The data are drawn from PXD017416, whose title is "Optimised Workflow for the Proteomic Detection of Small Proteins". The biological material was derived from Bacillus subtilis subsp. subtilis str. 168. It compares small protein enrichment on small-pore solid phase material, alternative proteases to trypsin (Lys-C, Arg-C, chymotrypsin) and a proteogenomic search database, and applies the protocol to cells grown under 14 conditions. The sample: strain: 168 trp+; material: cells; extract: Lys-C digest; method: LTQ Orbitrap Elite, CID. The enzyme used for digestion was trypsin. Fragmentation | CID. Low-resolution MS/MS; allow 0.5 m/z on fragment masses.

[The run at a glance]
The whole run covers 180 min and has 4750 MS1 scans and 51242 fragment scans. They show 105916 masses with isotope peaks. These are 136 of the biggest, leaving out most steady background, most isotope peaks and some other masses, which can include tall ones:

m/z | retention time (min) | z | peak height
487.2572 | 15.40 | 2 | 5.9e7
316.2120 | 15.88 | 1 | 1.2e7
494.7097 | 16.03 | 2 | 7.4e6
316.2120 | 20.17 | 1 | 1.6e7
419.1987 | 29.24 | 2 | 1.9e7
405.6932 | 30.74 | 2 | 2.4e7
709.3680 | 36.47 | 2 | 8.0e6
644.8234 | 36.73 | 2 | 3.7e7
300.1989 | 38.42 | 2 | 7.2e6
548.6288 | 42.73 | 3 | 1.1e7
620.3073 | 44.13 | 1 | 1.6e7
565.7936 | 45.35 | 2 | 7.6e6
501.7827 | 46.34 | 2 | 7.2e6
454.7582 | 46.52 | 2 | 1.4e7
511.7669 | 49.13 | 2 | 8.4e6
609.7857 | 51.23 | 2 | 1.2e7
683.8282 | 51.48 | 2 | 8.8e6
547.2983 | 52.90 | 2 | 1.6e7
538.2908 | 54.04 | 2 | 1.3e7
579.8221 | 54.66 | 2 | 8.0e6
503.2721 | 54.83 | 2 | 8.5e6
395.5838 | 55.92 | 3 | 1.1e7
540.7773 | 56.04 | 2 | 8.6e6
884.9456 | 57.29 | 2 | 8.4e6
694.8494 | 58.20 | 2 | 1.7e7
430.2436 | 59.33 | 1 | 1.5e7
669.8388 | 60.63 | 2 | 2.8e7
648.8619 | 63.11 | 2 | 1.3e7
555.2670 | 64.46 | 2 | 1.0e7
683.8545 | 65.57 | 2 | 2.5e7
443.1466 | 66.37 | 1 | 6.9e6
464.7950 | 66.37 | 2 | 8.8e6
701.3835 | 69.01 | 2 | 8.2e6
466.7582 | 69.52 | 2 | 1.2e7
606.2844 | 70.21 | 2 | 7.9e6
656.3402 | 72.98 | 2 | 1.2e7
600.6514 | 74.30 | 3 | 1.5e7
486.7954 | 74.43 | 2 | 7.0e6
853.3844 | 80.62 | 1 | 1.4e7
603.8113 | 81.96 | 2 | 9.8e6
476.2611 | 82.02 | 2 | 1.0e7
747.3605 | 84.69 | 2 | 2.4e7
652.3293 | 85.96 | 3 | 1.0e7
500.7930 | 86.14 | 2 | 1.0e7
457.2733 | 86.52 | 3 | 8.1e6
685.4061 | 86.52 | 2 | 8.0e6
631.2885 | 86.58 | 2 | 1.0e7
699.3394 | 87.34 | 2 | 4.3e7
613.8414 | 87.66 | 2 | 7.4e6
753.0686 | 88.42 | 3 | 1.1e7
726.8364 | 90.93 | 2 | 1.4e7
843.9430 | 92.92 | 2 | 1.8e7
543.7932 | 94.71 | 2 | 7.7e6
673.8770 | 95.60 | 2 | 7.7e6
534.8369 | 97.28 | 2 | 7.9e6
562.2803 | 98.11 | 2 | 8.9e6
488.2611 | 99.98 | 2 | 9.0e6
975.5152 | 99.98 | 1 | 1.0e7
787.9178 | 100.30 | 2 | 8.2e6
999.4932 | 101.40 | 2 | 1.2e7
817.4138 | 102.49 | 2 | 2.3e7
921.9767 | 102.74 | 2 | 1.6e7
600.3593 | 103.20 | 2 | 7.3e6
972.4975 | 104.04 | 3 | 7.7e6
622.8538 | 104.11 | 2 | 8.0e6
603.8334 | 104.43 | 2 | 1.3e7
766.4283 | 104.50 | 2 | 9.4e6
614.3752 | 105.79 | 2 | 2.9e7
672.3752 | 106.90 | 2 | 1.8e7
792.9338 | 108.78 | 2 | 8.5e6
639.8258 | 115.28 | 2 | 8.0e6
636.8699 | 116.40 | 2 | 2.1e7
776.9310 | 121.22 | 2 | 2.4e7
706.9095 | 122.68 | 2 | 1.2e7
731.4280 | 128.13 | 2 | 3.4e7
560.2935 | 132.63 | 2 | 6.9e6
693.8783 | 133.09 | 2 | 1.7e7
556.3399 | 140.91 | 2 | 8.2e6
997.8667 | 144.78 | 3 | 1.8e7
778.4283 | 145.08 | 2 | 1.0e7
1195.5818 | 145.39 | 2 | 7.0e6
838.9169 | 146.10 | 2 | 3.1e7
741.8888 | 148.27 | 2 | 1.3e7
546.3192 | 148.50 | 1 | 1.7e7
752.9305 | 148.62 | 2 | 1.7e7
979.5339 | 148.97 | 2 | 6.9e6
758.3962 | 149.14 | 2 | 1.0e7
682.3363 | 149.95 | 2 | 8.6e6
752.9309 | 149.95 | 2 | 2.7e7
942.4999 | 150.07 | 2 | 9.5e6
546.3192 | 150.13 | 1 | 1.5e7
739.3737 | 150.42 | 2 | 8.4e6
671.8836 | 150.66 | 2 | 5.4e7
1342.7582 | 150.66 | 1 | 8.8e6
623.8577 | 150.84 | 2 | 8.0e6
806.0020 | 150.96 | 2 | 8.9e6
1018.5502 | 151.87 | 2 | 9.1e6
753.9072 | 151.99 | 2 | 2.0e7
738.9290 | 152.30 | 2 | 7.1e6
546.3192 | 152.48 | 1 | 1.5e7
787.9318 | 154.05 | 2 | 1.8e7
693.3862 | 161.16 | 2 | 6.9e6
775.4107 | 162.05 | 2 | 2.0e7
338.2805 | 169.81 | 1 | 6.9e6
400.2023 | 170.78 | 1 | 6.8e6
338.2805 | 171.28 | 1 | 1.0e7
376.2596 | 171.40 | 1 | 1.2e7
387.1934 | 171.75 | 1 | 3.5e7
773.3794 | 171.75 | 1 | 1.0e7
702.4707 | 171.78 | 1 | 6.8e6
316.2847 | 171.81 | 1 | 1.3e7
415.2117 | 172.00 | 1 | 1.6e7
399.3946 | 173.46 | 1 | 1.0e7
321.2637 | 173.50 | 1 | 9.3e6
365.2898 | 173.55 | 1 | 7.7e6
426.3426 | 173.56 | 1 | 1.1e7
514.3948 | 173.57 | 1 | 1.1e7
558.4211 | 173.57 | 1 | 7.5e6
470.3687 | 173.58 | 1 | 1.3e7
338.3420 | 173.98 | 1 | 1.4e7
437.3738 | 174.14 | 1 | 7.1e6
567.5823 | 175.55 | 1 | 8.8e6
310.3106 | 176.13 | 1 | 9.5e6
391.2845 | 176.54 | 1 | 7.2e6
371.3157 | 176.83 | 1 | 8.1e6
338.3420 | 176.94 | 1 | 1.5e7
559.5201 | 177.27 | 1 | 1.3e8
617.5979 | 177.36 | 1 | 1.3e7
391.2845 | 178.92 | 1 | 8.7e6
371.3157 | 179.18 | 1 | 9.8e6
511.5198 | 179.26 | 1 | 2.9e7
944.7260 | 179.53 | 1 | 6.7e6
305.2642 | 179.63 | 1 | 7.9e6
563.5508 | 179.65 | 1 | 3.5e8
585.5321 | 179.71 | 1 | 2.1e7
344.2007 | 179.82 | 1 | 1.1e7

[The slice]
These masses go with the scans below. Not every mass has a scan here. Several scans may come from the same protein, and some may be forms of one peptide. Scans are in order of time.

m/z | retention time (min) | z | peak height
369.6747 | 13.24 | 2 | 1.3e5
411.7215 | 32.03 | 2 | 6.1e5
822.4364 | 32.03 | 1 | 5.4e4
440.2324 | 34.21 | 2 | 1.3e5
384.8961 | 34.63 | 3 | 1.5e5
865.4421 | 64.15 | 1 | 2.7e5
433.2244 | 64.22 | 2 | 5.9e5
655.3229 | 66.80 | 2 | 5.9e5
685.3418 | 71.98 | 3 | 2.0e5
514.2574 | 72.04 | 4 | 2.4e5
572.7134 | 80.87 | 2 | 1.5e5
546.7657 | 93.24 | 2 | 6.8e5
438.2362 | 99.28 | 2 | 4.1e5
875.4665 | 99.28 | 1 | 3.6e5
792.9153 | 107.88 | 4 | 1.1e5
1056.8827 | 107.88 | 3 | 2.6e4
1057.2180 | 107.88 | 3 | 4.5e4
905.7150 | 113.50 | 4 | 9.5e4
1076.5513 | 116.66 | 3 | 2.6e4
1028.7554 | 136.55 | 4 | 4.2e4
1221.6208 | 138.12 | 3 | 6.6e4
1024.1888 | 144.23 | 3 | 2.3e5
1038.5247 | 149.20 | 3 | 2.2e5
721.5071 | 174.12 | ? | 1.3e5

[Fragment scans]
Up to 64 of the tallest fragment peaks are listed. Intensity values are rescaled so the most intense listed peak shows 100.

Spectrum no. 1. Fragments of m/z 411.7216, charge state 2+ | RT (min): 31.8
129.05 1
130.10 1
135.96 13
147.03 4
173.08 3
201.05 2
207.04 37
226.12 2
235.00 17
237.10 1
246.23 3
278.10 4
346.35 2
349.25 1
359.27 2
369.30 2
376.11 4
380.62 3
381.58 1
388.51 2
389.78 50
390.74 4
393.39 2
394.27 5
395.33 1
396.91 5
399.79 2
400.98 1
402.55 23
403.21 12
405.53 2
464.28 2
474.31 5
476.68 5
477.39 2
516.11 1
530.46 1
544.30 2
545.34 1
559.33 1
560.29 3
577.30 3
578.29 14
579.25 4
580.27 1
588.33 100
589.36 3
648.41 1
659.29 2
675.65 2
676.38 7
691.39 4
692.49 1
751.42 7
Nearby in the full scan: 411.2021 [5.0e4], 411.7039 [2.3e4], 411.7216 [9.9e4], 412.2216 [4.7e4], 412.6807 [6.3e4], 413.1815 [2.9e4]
First choice: AYNDIVK (confidence 99%)
From: Fumarate hydratase class II (fumC, P07343)
Ion assignments: 135.96 imm(Y) | 147.03 y1 | 207.04 a2 | 235.00 b2 | 246.23 y2 | 359.27 y3 | 402.55 p-18^2 | 464.28 b4 | 474.31 y4 | 560.29 b5-17 | 577.30 b5 | 588.33 y5 | 589.36 y5 M+1 | 676.38 b6 | 751.42 y6

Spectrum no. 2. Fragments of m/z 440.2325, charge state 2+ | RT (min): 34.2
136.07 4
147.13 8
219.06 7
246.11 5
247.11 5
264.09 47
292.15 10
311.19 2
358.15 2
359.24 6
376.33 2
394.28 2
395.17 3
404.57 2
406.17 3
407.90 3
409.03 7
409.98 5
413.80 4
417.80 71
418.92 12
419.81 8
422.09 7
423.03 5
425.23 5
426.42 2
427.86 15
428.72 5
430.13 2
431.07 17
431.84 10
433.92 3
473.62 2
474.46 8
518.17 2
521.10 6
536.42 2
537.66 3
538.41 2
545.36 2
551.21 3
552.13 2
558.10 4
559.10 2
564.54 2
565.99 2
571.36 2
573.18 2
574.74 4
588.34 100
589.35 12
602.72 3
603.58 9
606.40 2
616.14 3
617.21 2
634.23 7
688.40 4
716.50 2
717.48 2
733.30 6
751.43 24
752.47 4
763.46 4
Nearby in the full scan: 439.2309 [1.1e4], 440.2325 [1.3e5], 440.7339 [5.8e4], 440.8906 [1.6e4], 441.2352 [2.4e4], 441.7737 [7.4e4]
Against scan 1, the neutral mass is about 57.02 Da heavier. Shared peaks include that scan's y1, y2, y3, y4, y5 and y6. Moved by the same mass: scan 1's b2 to 292.15, b5 to 634.23.
First choice: (+57.02)-AYNDIVK (confidence 85%)
From: Fumarate hydratase class II (fumC, P07343)
Ion assignments: 136.07 imm(Y) | 147.13 y1 | 246.11 y2 | 264.09 a2 | 292.15 b2 | 359.24 y3 | 406.17 b3 | 431.07 p-18^2 | 474.46 y4 | 588.34 y5 | 589.35 y5 M+1 | 634.23 b5 | 751.43 y6 | 752.47 y6 M+1

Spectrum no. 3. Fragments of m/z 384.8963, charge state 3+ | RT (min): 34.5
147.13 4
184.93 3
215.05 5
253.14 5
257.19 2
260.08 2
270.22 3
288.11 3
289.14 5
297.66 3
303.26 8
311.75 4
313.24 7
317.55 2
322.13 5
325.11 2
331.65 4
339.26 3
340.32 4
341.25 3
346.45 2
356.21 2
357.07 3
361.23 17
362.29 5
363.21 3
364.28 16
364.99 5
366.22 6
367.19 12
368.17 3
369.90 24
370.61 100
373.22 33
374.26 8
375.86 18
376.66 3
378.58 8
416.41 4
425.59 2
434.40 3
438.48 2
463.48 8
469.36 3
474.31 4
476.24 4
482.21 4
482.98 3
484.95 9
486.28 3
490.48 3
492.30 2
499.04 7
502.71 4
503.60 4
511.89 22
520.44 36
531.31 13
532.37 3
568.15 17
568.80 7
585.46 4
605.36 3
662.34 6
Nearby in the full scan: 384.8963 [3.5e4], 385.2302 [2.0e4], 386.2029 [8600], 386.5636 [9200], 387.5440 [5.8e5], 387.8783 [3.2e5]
First choice: LAHK(+43.01)EGLTLK (confidence 70%) / (+43.01)-LAHKEGLTLK (confidence 15%)
From: Fumarate hydratase class II (fumC, P07343)
Ion assignments, assuming the first: 147.13 y1 | 260.08 y2 | 322.13 b3 | 361.23 y3 | 362.29 y3 M+1 | 474.31 y4 | 484.95 y8^2 | 520.44 y9^2 | 531.31 y5 | 532.37 y5 M+1

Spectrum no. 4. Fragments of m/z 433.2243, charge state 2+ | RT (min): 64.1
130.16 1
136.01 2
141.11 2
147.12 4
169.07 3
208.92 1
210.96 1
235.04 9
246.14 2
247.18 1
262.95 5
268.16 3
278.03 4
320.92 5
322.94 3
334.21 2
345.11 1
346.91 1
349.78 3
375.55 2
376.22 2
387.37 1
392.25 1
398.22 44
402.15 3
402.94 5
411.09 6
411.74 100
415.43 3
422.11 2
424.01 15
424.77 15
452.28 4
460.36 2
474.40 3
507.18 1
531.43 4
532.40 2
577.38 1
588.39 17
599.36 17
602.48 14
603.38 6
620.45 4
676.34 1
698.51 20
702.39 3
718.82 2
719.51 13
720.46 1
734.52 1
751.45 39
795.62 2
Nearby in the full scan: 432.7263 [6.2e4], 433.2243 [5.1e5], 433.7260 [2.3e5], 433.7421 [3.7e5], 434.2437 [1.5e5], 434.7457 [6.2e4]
Against scan 2, the neutral mass is about 14.02 Da lighter. Shared peaks include that scan's y1, y2, y4, y5 and y6. Moved by the same mass: that scan's b2 to 278.03, b5 to 620.45.
First choice: (+43.01)-AYNDIVK (confidence 85%)
From: Fumarate hydratase class II (fumC, P07343)
Ion assignments: 136.01 imm(Y) | 147.12 y1 | 246.14 y2 | 278.03 b2 | 424.01 p-18^2 | 474.40 y4 | 588.39 y5 | 602.48 b5-18 | 620.45 b5 | 702.39 b6-17 | 719.51 b6 | 720.46 b6 M+1 | 751.45 y6

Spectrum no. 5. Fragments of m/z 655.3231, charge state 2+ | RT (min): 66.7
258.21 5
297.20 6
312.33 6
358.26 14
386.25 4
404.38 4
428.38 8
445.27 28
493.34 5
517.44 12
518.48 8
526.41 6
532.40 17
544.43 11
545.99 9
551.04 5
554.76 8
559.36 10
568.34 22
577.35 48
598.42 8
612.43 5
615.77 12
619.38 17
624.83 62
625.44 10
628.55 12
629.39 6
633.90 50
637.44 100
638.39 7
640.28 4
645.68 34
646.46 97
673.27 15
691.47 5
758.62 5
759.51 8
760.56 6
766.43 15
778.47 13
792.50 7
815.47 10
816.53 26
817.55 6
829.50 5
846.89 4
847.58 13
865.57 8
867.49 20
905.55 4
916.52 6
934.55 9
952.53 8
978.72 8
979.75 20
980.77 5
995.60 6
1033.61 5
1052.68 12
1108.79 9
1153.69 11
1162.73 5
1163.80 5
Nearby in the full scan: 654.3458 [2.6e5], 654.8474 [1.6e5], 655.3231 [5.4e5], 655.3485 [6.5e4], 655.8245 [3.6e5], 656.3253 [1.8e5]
First choice: (+43.01)-LTGQTFSSSPNK (confidence 85%)
From: Fumarate hydratase class II (fumC, P07343)
Ion assignments: 258.21 b2 | 297.20 b3-18 | 358.26 y3 | 428.38 y4-17 | 445.27 y4 | 526.41 b5-18 | 532.40 y5 | 544.43 b5 | 568.34 y11-18^2 | 577.35 y11^2 | 619.38 y6 | 646.46 p-18^2 | 691.47 b6 | 766.43 y7 | 778.47 b7 | 865.57 b8 | 867.49 y8 | 934.55 b9-18 | 952.53 b9 | 995.60 y9 | 1052.68 y10 | 1153.69 y11

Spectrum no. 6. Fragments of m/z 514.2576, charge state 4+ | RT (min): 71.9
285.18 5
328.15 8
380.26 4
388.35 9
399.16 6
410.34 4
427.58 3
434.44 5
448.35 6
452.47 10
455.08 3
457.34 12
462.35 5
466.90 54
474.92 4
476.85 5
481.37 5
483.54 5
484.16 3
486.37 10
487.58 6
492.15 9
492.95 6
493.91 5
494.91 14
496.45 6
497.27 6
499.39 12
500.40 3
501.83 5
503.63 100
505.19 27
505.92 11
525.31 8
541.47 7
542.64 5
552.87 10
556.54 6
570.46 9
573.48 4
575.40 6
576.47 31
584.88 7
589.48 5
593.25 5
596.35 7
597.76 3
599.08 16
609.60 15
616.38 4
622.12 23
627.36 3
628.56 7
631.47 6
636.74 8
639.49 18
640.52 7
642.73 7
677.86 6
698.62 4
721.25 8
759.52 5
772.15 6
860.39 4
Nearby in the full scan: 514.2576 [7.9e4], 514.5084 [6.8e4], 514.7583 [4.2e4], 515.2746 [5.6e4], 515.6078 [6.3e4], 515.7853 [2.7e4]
First choice: (+43.01)-FHALTSHDEITYAHGALK (confidence 80%)
From: Fumarate hydratase class II (fumC, P07343), if the peptide is right
Ion assignments: 328.15 b2 | 388.35 y4 | 399.16 b3 | 452.47 y12^3 | 525.31 y5 | 552.87 y15^3 | 576.47 y16^3 | 596.35 y6 | 599.08 b16^3 | 609.60 y11^2 | 622.12 y17^3 | 639.49 b11-18^2 | 759.52 y7 | 860.39 y8

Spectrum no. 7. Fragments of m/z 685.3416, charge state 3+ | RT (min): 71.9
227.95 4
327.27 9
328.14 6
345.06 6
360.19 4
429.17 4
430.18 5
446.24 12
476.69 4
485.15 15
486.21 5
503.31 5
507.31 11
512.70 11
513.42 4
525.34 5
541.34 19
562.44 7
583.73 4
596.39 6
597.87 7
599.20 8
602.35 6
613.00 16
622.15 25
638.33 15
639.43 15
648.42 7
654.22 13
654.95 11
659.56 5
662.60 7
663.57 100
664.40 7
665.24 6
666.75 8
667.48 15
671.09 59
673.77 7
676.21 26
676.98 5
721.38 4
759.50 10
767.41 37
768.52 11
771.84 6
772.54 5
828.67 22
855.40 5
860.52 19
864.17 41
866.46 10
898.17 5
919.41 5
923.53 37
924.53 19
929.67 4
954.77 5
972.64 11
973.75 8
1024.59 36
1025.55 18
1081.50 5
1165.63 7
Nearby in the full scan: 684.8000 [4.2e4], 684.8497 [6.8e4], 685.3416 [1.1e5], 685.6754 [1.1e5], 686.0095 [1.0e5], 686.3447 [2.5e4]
First choice: (+43.01)-FHALTSHDEITYAHGALK (confidence 75%)
From: Fumarate hydratase class II (fumC, P07343), if the peptide is right
Ion assignments: 507.31 y5-18 | 525.34 y5 | 541.34 b9^2 | 596.39 y6 | 597.87 b10^2 | 599.20 b16^3 | 622.15 y17^3 | 639.43 b11-18^2 | 648.42 b11^2 | 759.50 y7 | 771.84 y14^2 | 828.67 y15^2 | 860.52 y8 | 864.17 y16^2 | 898.17 b16^2 | 923.53 y17-18^2 | 954.77 b17^2 | 1081.50 b9

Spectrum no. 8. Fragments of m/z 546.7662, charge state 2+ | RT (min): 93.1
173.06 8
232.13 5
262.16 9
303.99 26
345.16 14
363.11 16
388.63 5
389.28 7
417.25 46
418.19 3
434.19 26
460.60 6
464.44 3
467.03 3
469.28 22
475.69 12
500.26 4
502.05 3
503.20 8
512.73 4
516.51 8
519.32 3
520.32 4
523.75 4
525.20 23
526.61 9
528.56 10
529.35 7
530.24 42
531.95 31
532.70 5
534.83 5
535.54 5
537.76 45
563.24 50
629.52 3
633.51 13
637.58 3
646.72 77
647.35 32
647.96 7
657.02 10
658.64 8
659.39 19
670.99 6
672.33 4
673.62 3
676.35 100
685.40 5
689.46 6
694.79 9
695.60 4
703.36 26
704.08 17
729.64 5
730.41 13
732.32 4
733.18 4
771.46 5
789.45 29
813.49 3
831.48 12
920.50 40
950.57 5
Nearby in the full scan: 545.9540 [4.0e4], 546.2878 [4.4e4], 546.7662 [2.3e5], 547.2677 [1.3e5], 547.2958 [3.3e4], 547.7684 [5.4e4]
First choice: (+43.01)-EMILEATDK (confidence 90%)
From: Fumarate hydratase class II (fumC, P07343)
Ion assignments: 173.06 b1 | 262.16 y2 | 303.99 b2 | 345.16 y3-18 | 363.11 y3 | 389.28 a3 | 417.25 b3 | 418.19 b3 M+1 | 434.19 y4 | 530.24 b4 | 537.76 p-18^2 | 563.24 y5 | 659.39 b5 | 676.35 y6 | 730.41 b6 | 771.46 y7-18 | 789.45 y7 | 813.49 b7-18 | 831.48 b7 | 920.50 y8

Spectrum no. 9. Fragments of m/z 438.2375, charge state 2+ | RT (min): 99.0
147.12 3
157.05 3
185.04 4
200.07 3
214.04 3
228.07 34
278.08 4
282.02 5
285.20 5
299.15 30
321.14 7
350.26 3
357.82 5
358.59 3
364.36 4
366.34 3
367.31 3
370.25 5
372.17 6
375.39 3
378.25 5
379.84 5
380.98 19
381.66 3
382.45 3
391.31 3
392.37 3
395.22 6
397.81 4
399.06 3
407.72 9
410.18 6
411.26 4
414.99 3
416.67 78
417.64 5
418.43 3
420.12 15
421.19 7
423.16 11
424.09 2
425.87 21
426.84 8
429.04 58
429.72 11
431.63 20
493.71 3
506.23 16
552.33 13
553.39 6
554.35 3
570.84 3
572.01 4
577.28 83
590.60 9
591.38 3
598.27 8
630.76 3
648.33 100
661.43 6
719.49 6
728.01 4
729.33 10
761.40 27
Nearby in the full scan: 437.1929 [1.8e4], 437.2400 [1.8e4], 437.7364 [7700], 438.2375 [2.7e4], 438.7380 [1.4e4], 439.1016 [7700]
First choice: (+43.01)-ALAADLMK (confidence 85%)
From: Fumarate hydratase class II (fumC, P07343)
Ion assignments: 147.12 y1 | 200.07 a2 | 228.07 b2 | 278.08 y2 | 299.15 b3 | 370.25 b4 | 391.31 y3 | 429.04 p-18^2 | 506.23 y4 | 577.28 y5 | 598.27 b6 | 648.33 y6 | 729.33 b7 | 761.40 y7

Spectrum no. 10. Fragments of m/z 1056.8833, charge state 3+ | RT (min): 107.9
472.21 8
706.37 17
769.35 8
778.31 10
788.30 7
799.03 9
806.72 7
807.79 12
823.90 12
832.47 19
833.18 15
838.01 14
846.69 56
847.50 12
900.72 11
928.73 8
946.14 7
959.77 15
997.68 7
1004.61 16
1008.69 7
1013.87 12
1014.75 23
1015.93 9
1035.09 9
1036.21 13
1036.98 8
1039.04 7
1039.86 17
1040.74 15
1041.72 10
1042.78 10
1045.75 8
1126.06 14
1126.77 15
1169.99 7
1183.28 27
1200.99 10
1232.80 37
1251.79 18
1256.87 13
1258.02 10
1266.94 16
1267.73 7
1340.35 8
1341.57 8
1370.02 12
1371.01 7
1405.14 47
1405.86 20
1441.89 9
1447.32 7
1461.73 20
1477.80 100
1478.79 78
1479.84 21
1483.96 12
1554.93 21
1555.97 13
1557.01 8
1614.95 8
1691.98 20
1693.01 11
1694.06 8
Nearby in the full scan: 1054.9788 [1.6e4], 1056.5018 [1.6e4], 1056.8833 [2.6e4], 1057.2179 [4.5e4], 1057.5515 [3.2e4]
First choice: MRALAIGGTAVGTGINAHPEFGELVSEEITK (confidence 99%)
From: Fumarate hydratase class II (fumC, P07343)
Ion assignments: 706.37 y6 | 778.31 b17^2 | 846.69 b18^2 | 900.72 y16^2 | 959.77 b20^2 | 1036.21 y19^2 | 1126.06 b23^2 | 1251.79 y11 | 1266.94 b26-18^2 | 1340.35 b27^2 or y27-18^2 | 1405.14 b28^2 | 1405.86 y28^2 | 1461.73 b29^2 | 1477.80 y13 | 1478.79 y13 M+1 | 1483.96 b16 | 1554.93 b17 | 1555.97 b17 M+1 | 1614.95 y14 | 1691.98 b18 | 1693.01 b18 M+1

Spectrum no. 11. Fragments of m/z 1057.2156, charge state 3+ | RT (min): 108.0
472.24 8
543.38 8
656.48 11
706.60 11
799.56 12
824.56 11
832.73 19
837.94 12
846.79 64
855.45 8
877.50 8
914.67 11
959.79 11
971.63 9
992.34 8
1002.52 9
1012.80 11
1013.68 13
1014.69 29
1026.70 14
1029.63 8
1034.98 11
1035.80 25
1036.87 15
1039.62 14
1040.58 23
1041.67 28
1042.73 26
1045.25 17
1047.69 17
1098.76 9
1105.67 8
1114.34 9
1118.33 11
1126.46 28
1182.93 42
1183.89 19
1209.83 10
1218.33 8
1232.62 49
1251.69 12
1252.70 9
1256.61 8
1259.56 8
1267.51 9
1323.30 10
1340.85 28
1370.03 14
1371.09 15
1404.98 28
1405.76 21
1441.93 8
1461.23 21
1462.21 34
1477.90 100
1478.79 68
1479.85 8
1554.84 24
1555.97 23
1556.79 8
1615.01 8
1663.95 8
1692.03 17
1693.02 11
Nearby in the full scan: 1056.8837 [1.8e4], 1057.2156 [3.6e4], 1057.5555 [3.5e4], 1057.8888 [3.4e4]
First choice: MRALAIGGTAVGTGIN(+0.98)AHPEFGELVSEEITK (confidence 40%) / MRALAIGGTAVGTGINAHPEFGELVSEEITK selected as M+1 (confidence 40%)
From: Fumarate hydratase class II (fumC, P07343), if the peptide is right
Ion assignments, assuming the first: 543.38 b5 | 656.48 b6 | 706.60 y6 | 846.79 b18^2 | 914.67 a10 | 1013.68 a11 or y30^3 | 1029.63 y9-18 | 1041.67 b11 | 1047.69 y9 | 1098.76 b12 | 1105.67 y21-18^2 | 1182.93 b24^2 or b13-17 | 1232.62 b25^2 | 1251.69 y11 | 1252.70 y11 M+1 | 1256.61 b14 | 1340.85 b27^2 or y27-18^2 | 1370.03 b15 | 1441.93 y29^2 | 1462.21 b29^2 | 1477.90 y13 | 1478.79 y13 M+1 | 1615.01 y14

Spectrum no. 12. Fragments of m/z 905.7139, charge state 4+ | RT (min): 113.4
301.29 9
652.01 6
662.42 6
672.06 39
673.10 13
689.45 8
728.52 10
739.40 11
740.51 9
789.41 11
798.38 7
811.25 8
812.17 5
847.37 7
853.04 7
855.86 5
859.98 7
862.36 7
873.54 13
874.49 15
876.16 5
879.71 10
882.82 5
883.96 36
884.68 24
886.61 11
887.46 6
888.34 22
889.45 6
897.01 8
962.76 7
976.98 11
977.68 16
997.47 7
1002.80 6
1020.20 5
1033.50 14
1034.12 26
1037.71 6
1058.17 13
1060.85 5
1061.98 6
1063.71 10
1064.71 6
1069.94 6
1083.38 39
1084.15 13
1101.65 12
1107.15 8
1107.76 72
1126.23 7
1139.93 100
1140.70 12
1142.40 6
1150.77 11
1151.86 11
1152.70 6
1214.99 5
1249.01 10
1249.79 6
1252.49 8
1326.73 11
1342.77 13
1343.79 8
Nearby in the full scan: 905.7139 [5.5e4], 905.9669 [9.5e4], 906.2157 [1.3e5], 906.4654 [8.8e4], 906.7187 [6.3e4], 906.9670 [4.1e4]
First choice: IANDVRWLASGPRC(+57.02)GIGEIVIPENEPGSSIMPGK (confidence 90%)
From: Fumarate hydratase class II (fumC, P07343)
Ion assignments: 301.29 y3 | 672.06 y13^2 | 689.45 b19^3 | 728.52 y14^2 | 873.54 y9 | 883.96 b16^2 | 976.98 b18^2 | 1033.50 b19^2 | 1063.71 b30^3 or y30-18^3 | 1083.38 b20^2 | 1139.93 b21^2 or b32^3 | 1326.73 y26^2 | 1342.77 y13 | 1343.79 y13 M+1

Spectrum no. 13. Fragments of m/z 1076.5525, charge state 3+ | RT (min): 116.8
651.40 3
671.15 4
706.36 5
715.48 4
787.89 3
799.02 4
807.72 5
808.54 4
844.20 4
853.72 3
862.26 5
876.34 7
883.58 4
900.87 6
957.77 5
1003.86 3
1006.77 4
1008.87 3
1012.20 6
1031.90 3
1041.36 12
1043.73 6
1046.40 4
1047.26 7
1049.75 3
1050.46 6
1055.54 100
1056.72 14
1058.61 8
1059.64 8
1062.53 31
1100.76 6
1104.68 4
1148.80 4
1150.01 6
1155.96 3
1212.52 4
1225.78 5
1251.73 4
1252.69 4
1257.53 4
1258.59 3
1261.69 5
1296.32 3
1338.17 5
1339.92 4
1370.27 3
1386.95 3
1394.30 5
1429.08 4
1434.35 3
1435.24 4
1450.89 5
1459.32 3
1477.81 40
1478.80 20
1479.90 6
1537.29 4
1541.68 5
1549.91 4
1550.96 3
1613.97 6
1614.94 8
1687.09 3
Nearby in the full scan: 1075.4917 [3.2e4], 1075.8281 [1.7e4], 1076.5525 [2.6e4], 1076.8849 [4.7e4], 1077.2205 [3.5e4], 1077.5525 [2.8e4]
Compared with scan 10, this peptide measures about 59.01 Da heavier. Shared peaks include scan 10's y11, y13 and y14. Shifted by that mass, divided by the ion's charge: that scan's b17 to 1613.97, b28^2 to 1434.35.
First choice: (+43.01)-M(+15.99)RALAIGGTAVGTGINAHPEFGELVSEEITK (confidence 60%)
From: Fumarate hydratase class II (fumC, P07343), if the peptide is right
Ion assignments: 715.48 b6 | 1055.54 y20-18^2 | 1062.53 b21^2 | 1100.76 b11 | 1104.68 y10 | 1251.73 y11 | 1434.35 b28^2 | 1477.81 y13 | 1478.80 y13 M+1 | 1613.97 b17 | 1614.94 y14

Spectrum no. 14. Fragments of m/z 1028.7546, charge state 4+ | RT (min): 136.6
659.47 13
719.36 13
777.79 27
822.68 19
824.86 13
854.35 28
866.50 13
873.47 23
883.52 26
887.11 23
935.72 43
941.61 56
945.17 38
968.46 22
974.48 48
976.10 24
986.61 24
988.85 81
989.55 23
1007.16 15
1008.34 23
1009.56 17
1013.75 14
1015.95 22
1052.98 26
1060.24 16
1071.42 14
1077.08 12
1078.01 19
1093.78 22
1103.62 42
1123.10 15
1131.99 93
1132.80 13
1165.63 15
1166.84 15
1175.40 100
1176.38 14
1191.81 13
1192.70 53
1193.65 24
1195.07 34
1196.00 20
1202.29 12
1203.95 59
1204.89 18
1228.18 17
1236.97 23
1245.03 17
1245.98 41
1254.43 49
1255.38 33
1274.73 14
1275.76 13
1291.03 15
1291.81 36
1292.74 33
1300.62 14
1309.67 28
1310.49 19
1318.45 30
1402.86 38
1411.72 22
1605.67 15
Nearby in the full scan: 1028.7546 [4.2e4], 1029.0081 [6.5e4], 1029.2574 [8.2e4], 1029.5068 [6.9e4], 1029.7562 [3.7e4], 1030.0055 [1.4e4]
First choice: GK(+43.01)YDDNFPLVVWQTGSGTQSNMNMNEVVANRATALLK (confidence 25%) / (+43.01)-GKYDDNFPLVVWQTGSGTQSNMNMNEVVANRATALLK (confidence 10%)
From: Fumarate hydratase class II (fumC, P07343), if the peptide is right
Ion assignments, assuming the first: 719.36 b6-17 | 822.68 y15^2 | 854.35 b14^2 | 866.50 b7-17 | 883.52 b7 | 941.61 y26^3 | 945.17 y17^2 | 974.48 y27^3 | 988.85 y18^2 | 1052.98 y19^2 | 1060.24 b19-18^2 | 1093.78 b9 | 1131.99 y21^2 | 1175.40 y22^2 | 1192.70 b10 | 1193.65 b10 M+1 | 1203.95 y23^2 | 1254.43 y24^2 | 1274.73 b11-17 | 1275.76 b11-17 M+1 | 1291.81 b11 | 1292.74 b11 M+1 | 1318.45 y25^2

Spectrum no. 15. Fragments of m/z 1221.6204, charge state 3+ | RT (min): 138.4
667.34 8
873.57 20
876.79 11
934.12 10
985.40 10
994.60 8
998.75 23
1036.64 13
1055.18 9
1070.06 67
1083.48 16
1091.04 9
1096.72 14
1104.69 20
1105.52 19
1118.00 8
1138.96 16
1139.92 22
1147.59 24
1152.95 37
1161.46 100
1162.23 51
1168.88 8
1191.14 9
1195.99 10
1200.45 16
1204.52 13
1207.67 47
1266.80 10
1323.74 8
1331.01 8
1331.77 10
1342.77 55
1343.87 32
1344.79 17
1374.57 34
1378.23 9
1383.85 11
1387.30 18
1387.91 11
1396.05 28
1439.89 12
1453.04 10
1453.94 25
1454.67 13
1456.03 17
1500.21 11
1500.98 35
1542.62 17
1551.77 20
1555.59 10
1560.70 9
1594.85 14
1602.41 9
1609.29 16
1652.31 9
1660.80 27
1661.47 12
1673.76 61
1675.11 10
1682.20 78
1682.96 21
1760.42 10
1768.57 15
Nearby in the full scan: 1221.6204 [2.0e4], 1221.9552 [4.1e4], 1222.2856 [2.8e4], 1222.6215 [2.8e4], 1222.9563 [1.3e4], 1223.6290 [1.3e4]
First choice: (+43.01)-IANDVRWLASGPRC(+57.02)GIGEIVIPENEPGSSIMPGK (confidence 25%)
From: Fumarate hydratase class II (fumC, P07343), if the peptide is right
Ion assignments: 873.57 y9 | 934.12 b17^2 | 994.60 b8-17 | 998.75 b18^2 | 1055.18 b19^2 | 1104.69 b20^2 | 1161.46 b21^2 | 1323.74 b12 | 1342.77 y13 | 1343.87 y13 M+1 | 1396.05 b25^2 | 1456.03 y14 | 1661.47 y31^2 | 1682.20 b31^2

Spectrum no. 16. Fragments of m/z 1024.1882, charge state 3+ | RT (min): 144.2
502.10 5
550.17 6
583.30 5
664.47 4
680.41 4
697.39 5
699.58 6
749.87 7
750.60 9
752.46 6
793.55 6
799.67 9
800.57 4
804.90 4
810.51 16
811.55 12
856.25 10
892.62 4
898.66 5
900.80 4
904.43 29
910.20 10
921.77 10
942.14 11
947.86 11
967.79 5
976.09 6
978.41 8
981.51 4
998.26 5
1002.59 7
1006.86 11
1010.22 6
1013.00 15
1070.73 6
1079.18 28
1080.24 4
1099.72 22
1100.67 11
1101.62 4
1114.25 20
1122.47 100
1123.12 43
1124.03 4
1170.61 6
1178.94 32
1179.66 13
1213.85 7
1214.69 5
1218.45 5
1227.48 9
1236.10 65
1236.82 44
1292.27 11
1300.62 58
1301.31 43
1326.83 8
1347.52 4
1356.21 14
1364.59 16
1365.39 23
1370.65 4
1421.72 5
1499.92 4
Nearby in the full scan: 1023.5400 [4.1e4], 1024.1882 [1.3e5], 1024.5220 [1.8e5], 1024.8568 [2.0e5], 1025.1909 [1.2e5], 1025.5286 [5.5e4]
First choice: ETIQENLSNSLMLVTALNPHIGYENAAK (confidence 99%)
From: Fumarate hydratase class II (fumC, P07343)
Ion assignments: 583.30 b5-18 | 697.39 b6-18 | 699.58 y13^2 | 749.87 y14^2 | 752.46 y7 | 799.67 y15^2 | 810.51 b7-18 | 856.25 y16^2 | 910.20 y25^3 | 921.77 y17^2 | 947.86 y26^3 | 1002.59 y9 | 1013.00 y19-17^2 or y19-18^2 | 1099.72 y10 | 1100.67 y10 M+1 | 1122.47 y21^2 | 1178.94 y22^2 | 1179.66 b22-18^2 | 1236.10 y23^2 | 1300.62 y24^2 | 1326.83 y12 | 1364.59 y25^2

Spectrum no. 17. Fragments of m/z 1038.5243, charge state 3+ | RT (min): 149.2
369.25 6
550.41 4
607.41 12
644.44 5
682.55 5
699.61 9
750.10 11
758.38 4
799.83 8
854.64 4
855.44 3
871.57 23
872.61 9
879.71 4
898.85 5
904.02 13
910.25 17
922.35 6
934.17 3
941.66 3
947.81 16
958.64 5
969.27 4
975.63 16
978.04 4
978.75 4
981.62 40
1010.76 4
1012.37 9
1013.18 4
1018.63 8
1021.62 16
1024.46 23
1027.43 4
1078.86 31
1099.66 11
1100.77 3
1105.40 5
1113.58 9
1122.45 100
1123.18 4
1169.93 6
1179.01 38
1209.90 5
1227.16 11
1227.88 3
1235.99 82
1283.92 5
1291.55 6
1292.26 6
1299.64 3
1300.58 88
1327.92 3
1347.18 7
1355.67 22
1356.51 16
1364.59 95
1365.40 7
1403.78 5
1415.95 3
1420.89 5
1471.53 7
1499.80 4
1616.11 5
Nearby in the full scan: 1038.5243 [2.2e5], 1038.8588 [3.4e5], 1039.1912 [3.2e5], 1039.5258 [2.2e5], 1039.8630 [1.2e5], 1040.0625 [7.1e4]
Compared with scan 16, this peptide measures about 43.01 Da heavier. The peaks in common include that scan's y14^2, y21^2, y22^2, y23^2, y24^2, y25^2, y25^3 and y26^3.
First choice: (+43.01)-ETIQENLSNSLMLVTALNPHIGYENAAK (confidence 90%)
From: Fumarate hydratase class II (fumC, P07343)
Ion assignments: 369.25 b3-18 | 550.41 y10^2 | 607.41 y11^2 | 644.44 b5 | 699.61 y13^2 | 750.10 y14^2 | 758.38 b6 | 871.57 b7 | 872.61 b7 M+1 | 904.02 y25-18^3 | 910.25 y25^3 | 947.81 y26^3 | 958.64 b8 | 978.04 y18^2 | 981.62 y27^3 | 1021.62 y19^2 | 1078.86 y20^2 | 1099.66 y10 | 1100.77 y10 M+1 | 1122.45 y21^2 | 1179.01 y22^2 | 1235.99 y23^2 | 1300.58 y24^2 | 1347.18 b24-18^2 | 1364.59 y25^2 | 1403.78 b12 | 1420.89 y26^2 | 1471.53 y27^2 | 1499.80 b13-17

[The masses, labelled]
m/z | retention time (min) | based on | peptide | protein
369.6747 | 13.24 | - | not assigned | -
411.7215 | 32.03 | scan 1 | AYNDIVK | fumC
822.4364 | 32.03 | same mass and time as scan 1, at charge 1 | AYNDIVK | fumC
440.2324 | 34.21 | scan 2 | (+57.02)-AYNDIVK | fumC
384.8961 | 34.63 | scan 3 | LAHK(+43.01)EGLTLK (site uncertain) | fumC
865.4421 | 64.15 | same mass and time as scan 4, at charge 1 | (+43.01)-AYNDIVK | fumC
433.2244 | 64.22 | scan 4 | (+43.01)-AYNDIVK | fumC
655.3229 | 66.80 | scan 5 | (+43.01)-LTGQTFSSSPNK | fumC
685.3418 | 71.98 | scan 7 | (+43.01)-FHALTSHDEITYAHGALK (uncertain) | fumC, if the peptide is right
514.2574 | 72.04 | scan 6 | (+43.01)-FHALTSHDEITYAHGALK (uncertain) | fumC, if the peptide is right
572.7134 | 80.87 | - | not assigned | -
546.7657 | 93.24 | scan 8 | (+43.01)-EMILEATDK | fumC
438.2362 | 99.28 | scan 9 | (+43.01)-ALAADLMK | fumC
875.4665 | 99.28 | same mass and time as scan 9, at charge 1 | (+43.01)-ALAADLMK | fumC
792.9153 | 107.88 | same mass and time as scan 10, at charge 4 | MRALAIGGTAVGTGINAHPEFGELVSEEITK | fumC
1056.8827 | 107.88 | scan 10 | MRALAIGGTAVGTGINAHPEFGELVSEEITK | fumC
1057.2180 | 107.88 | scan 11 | MRALAIGGTAVGTGIN(+0.98)AHPEFGELVSEEITK (only a guess) | fumC, if the peptide is right
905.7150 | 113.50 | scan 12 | IANDVRWLASGPRC(+57.02)GIGEIVIPENEPGSSIMPGK | fumC
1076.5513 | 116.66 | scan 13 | (+43.01)-M(+15.99)RALAIGGTAVGTGINAHPEFGELVSEEITK (uncertain) | fumC, if the peptide is right
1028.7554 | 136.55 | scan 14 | GK(+43.01)YDDNFPLVVWQTGSGTQSNMNMNEVVANRATALLK (only a guess) | fumC, if the peptide is right
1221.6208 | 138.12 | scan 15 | (+43.01)-IANDVRWLASGPRC(+57.02)GIGEIVIPENEPGSSIMPGK (only a guess) | fumC, if the peptide is right
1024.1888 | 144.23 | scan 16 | ETIQENLSNSLMLVTALNPHIGYENAAK | fumC
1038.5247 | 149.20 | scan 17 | (+43.01)-ETIQENLSNSLMLVTALNPHIGYENAAK | fumC
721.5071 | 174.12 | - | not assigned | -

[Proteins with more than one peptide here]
- Scans 1, 2, 3, 4, 5, 8, 9, 10, 12, 16 and 17: 8 peptides of Fumarate hydratase class II (fumC, P07343). These scans cover residues 175-181, 211-262, 281-322, 394-421 and 425-434 of its 462 residues. Scans 6, 7, 11, 13, 14 and 15 may belong here too.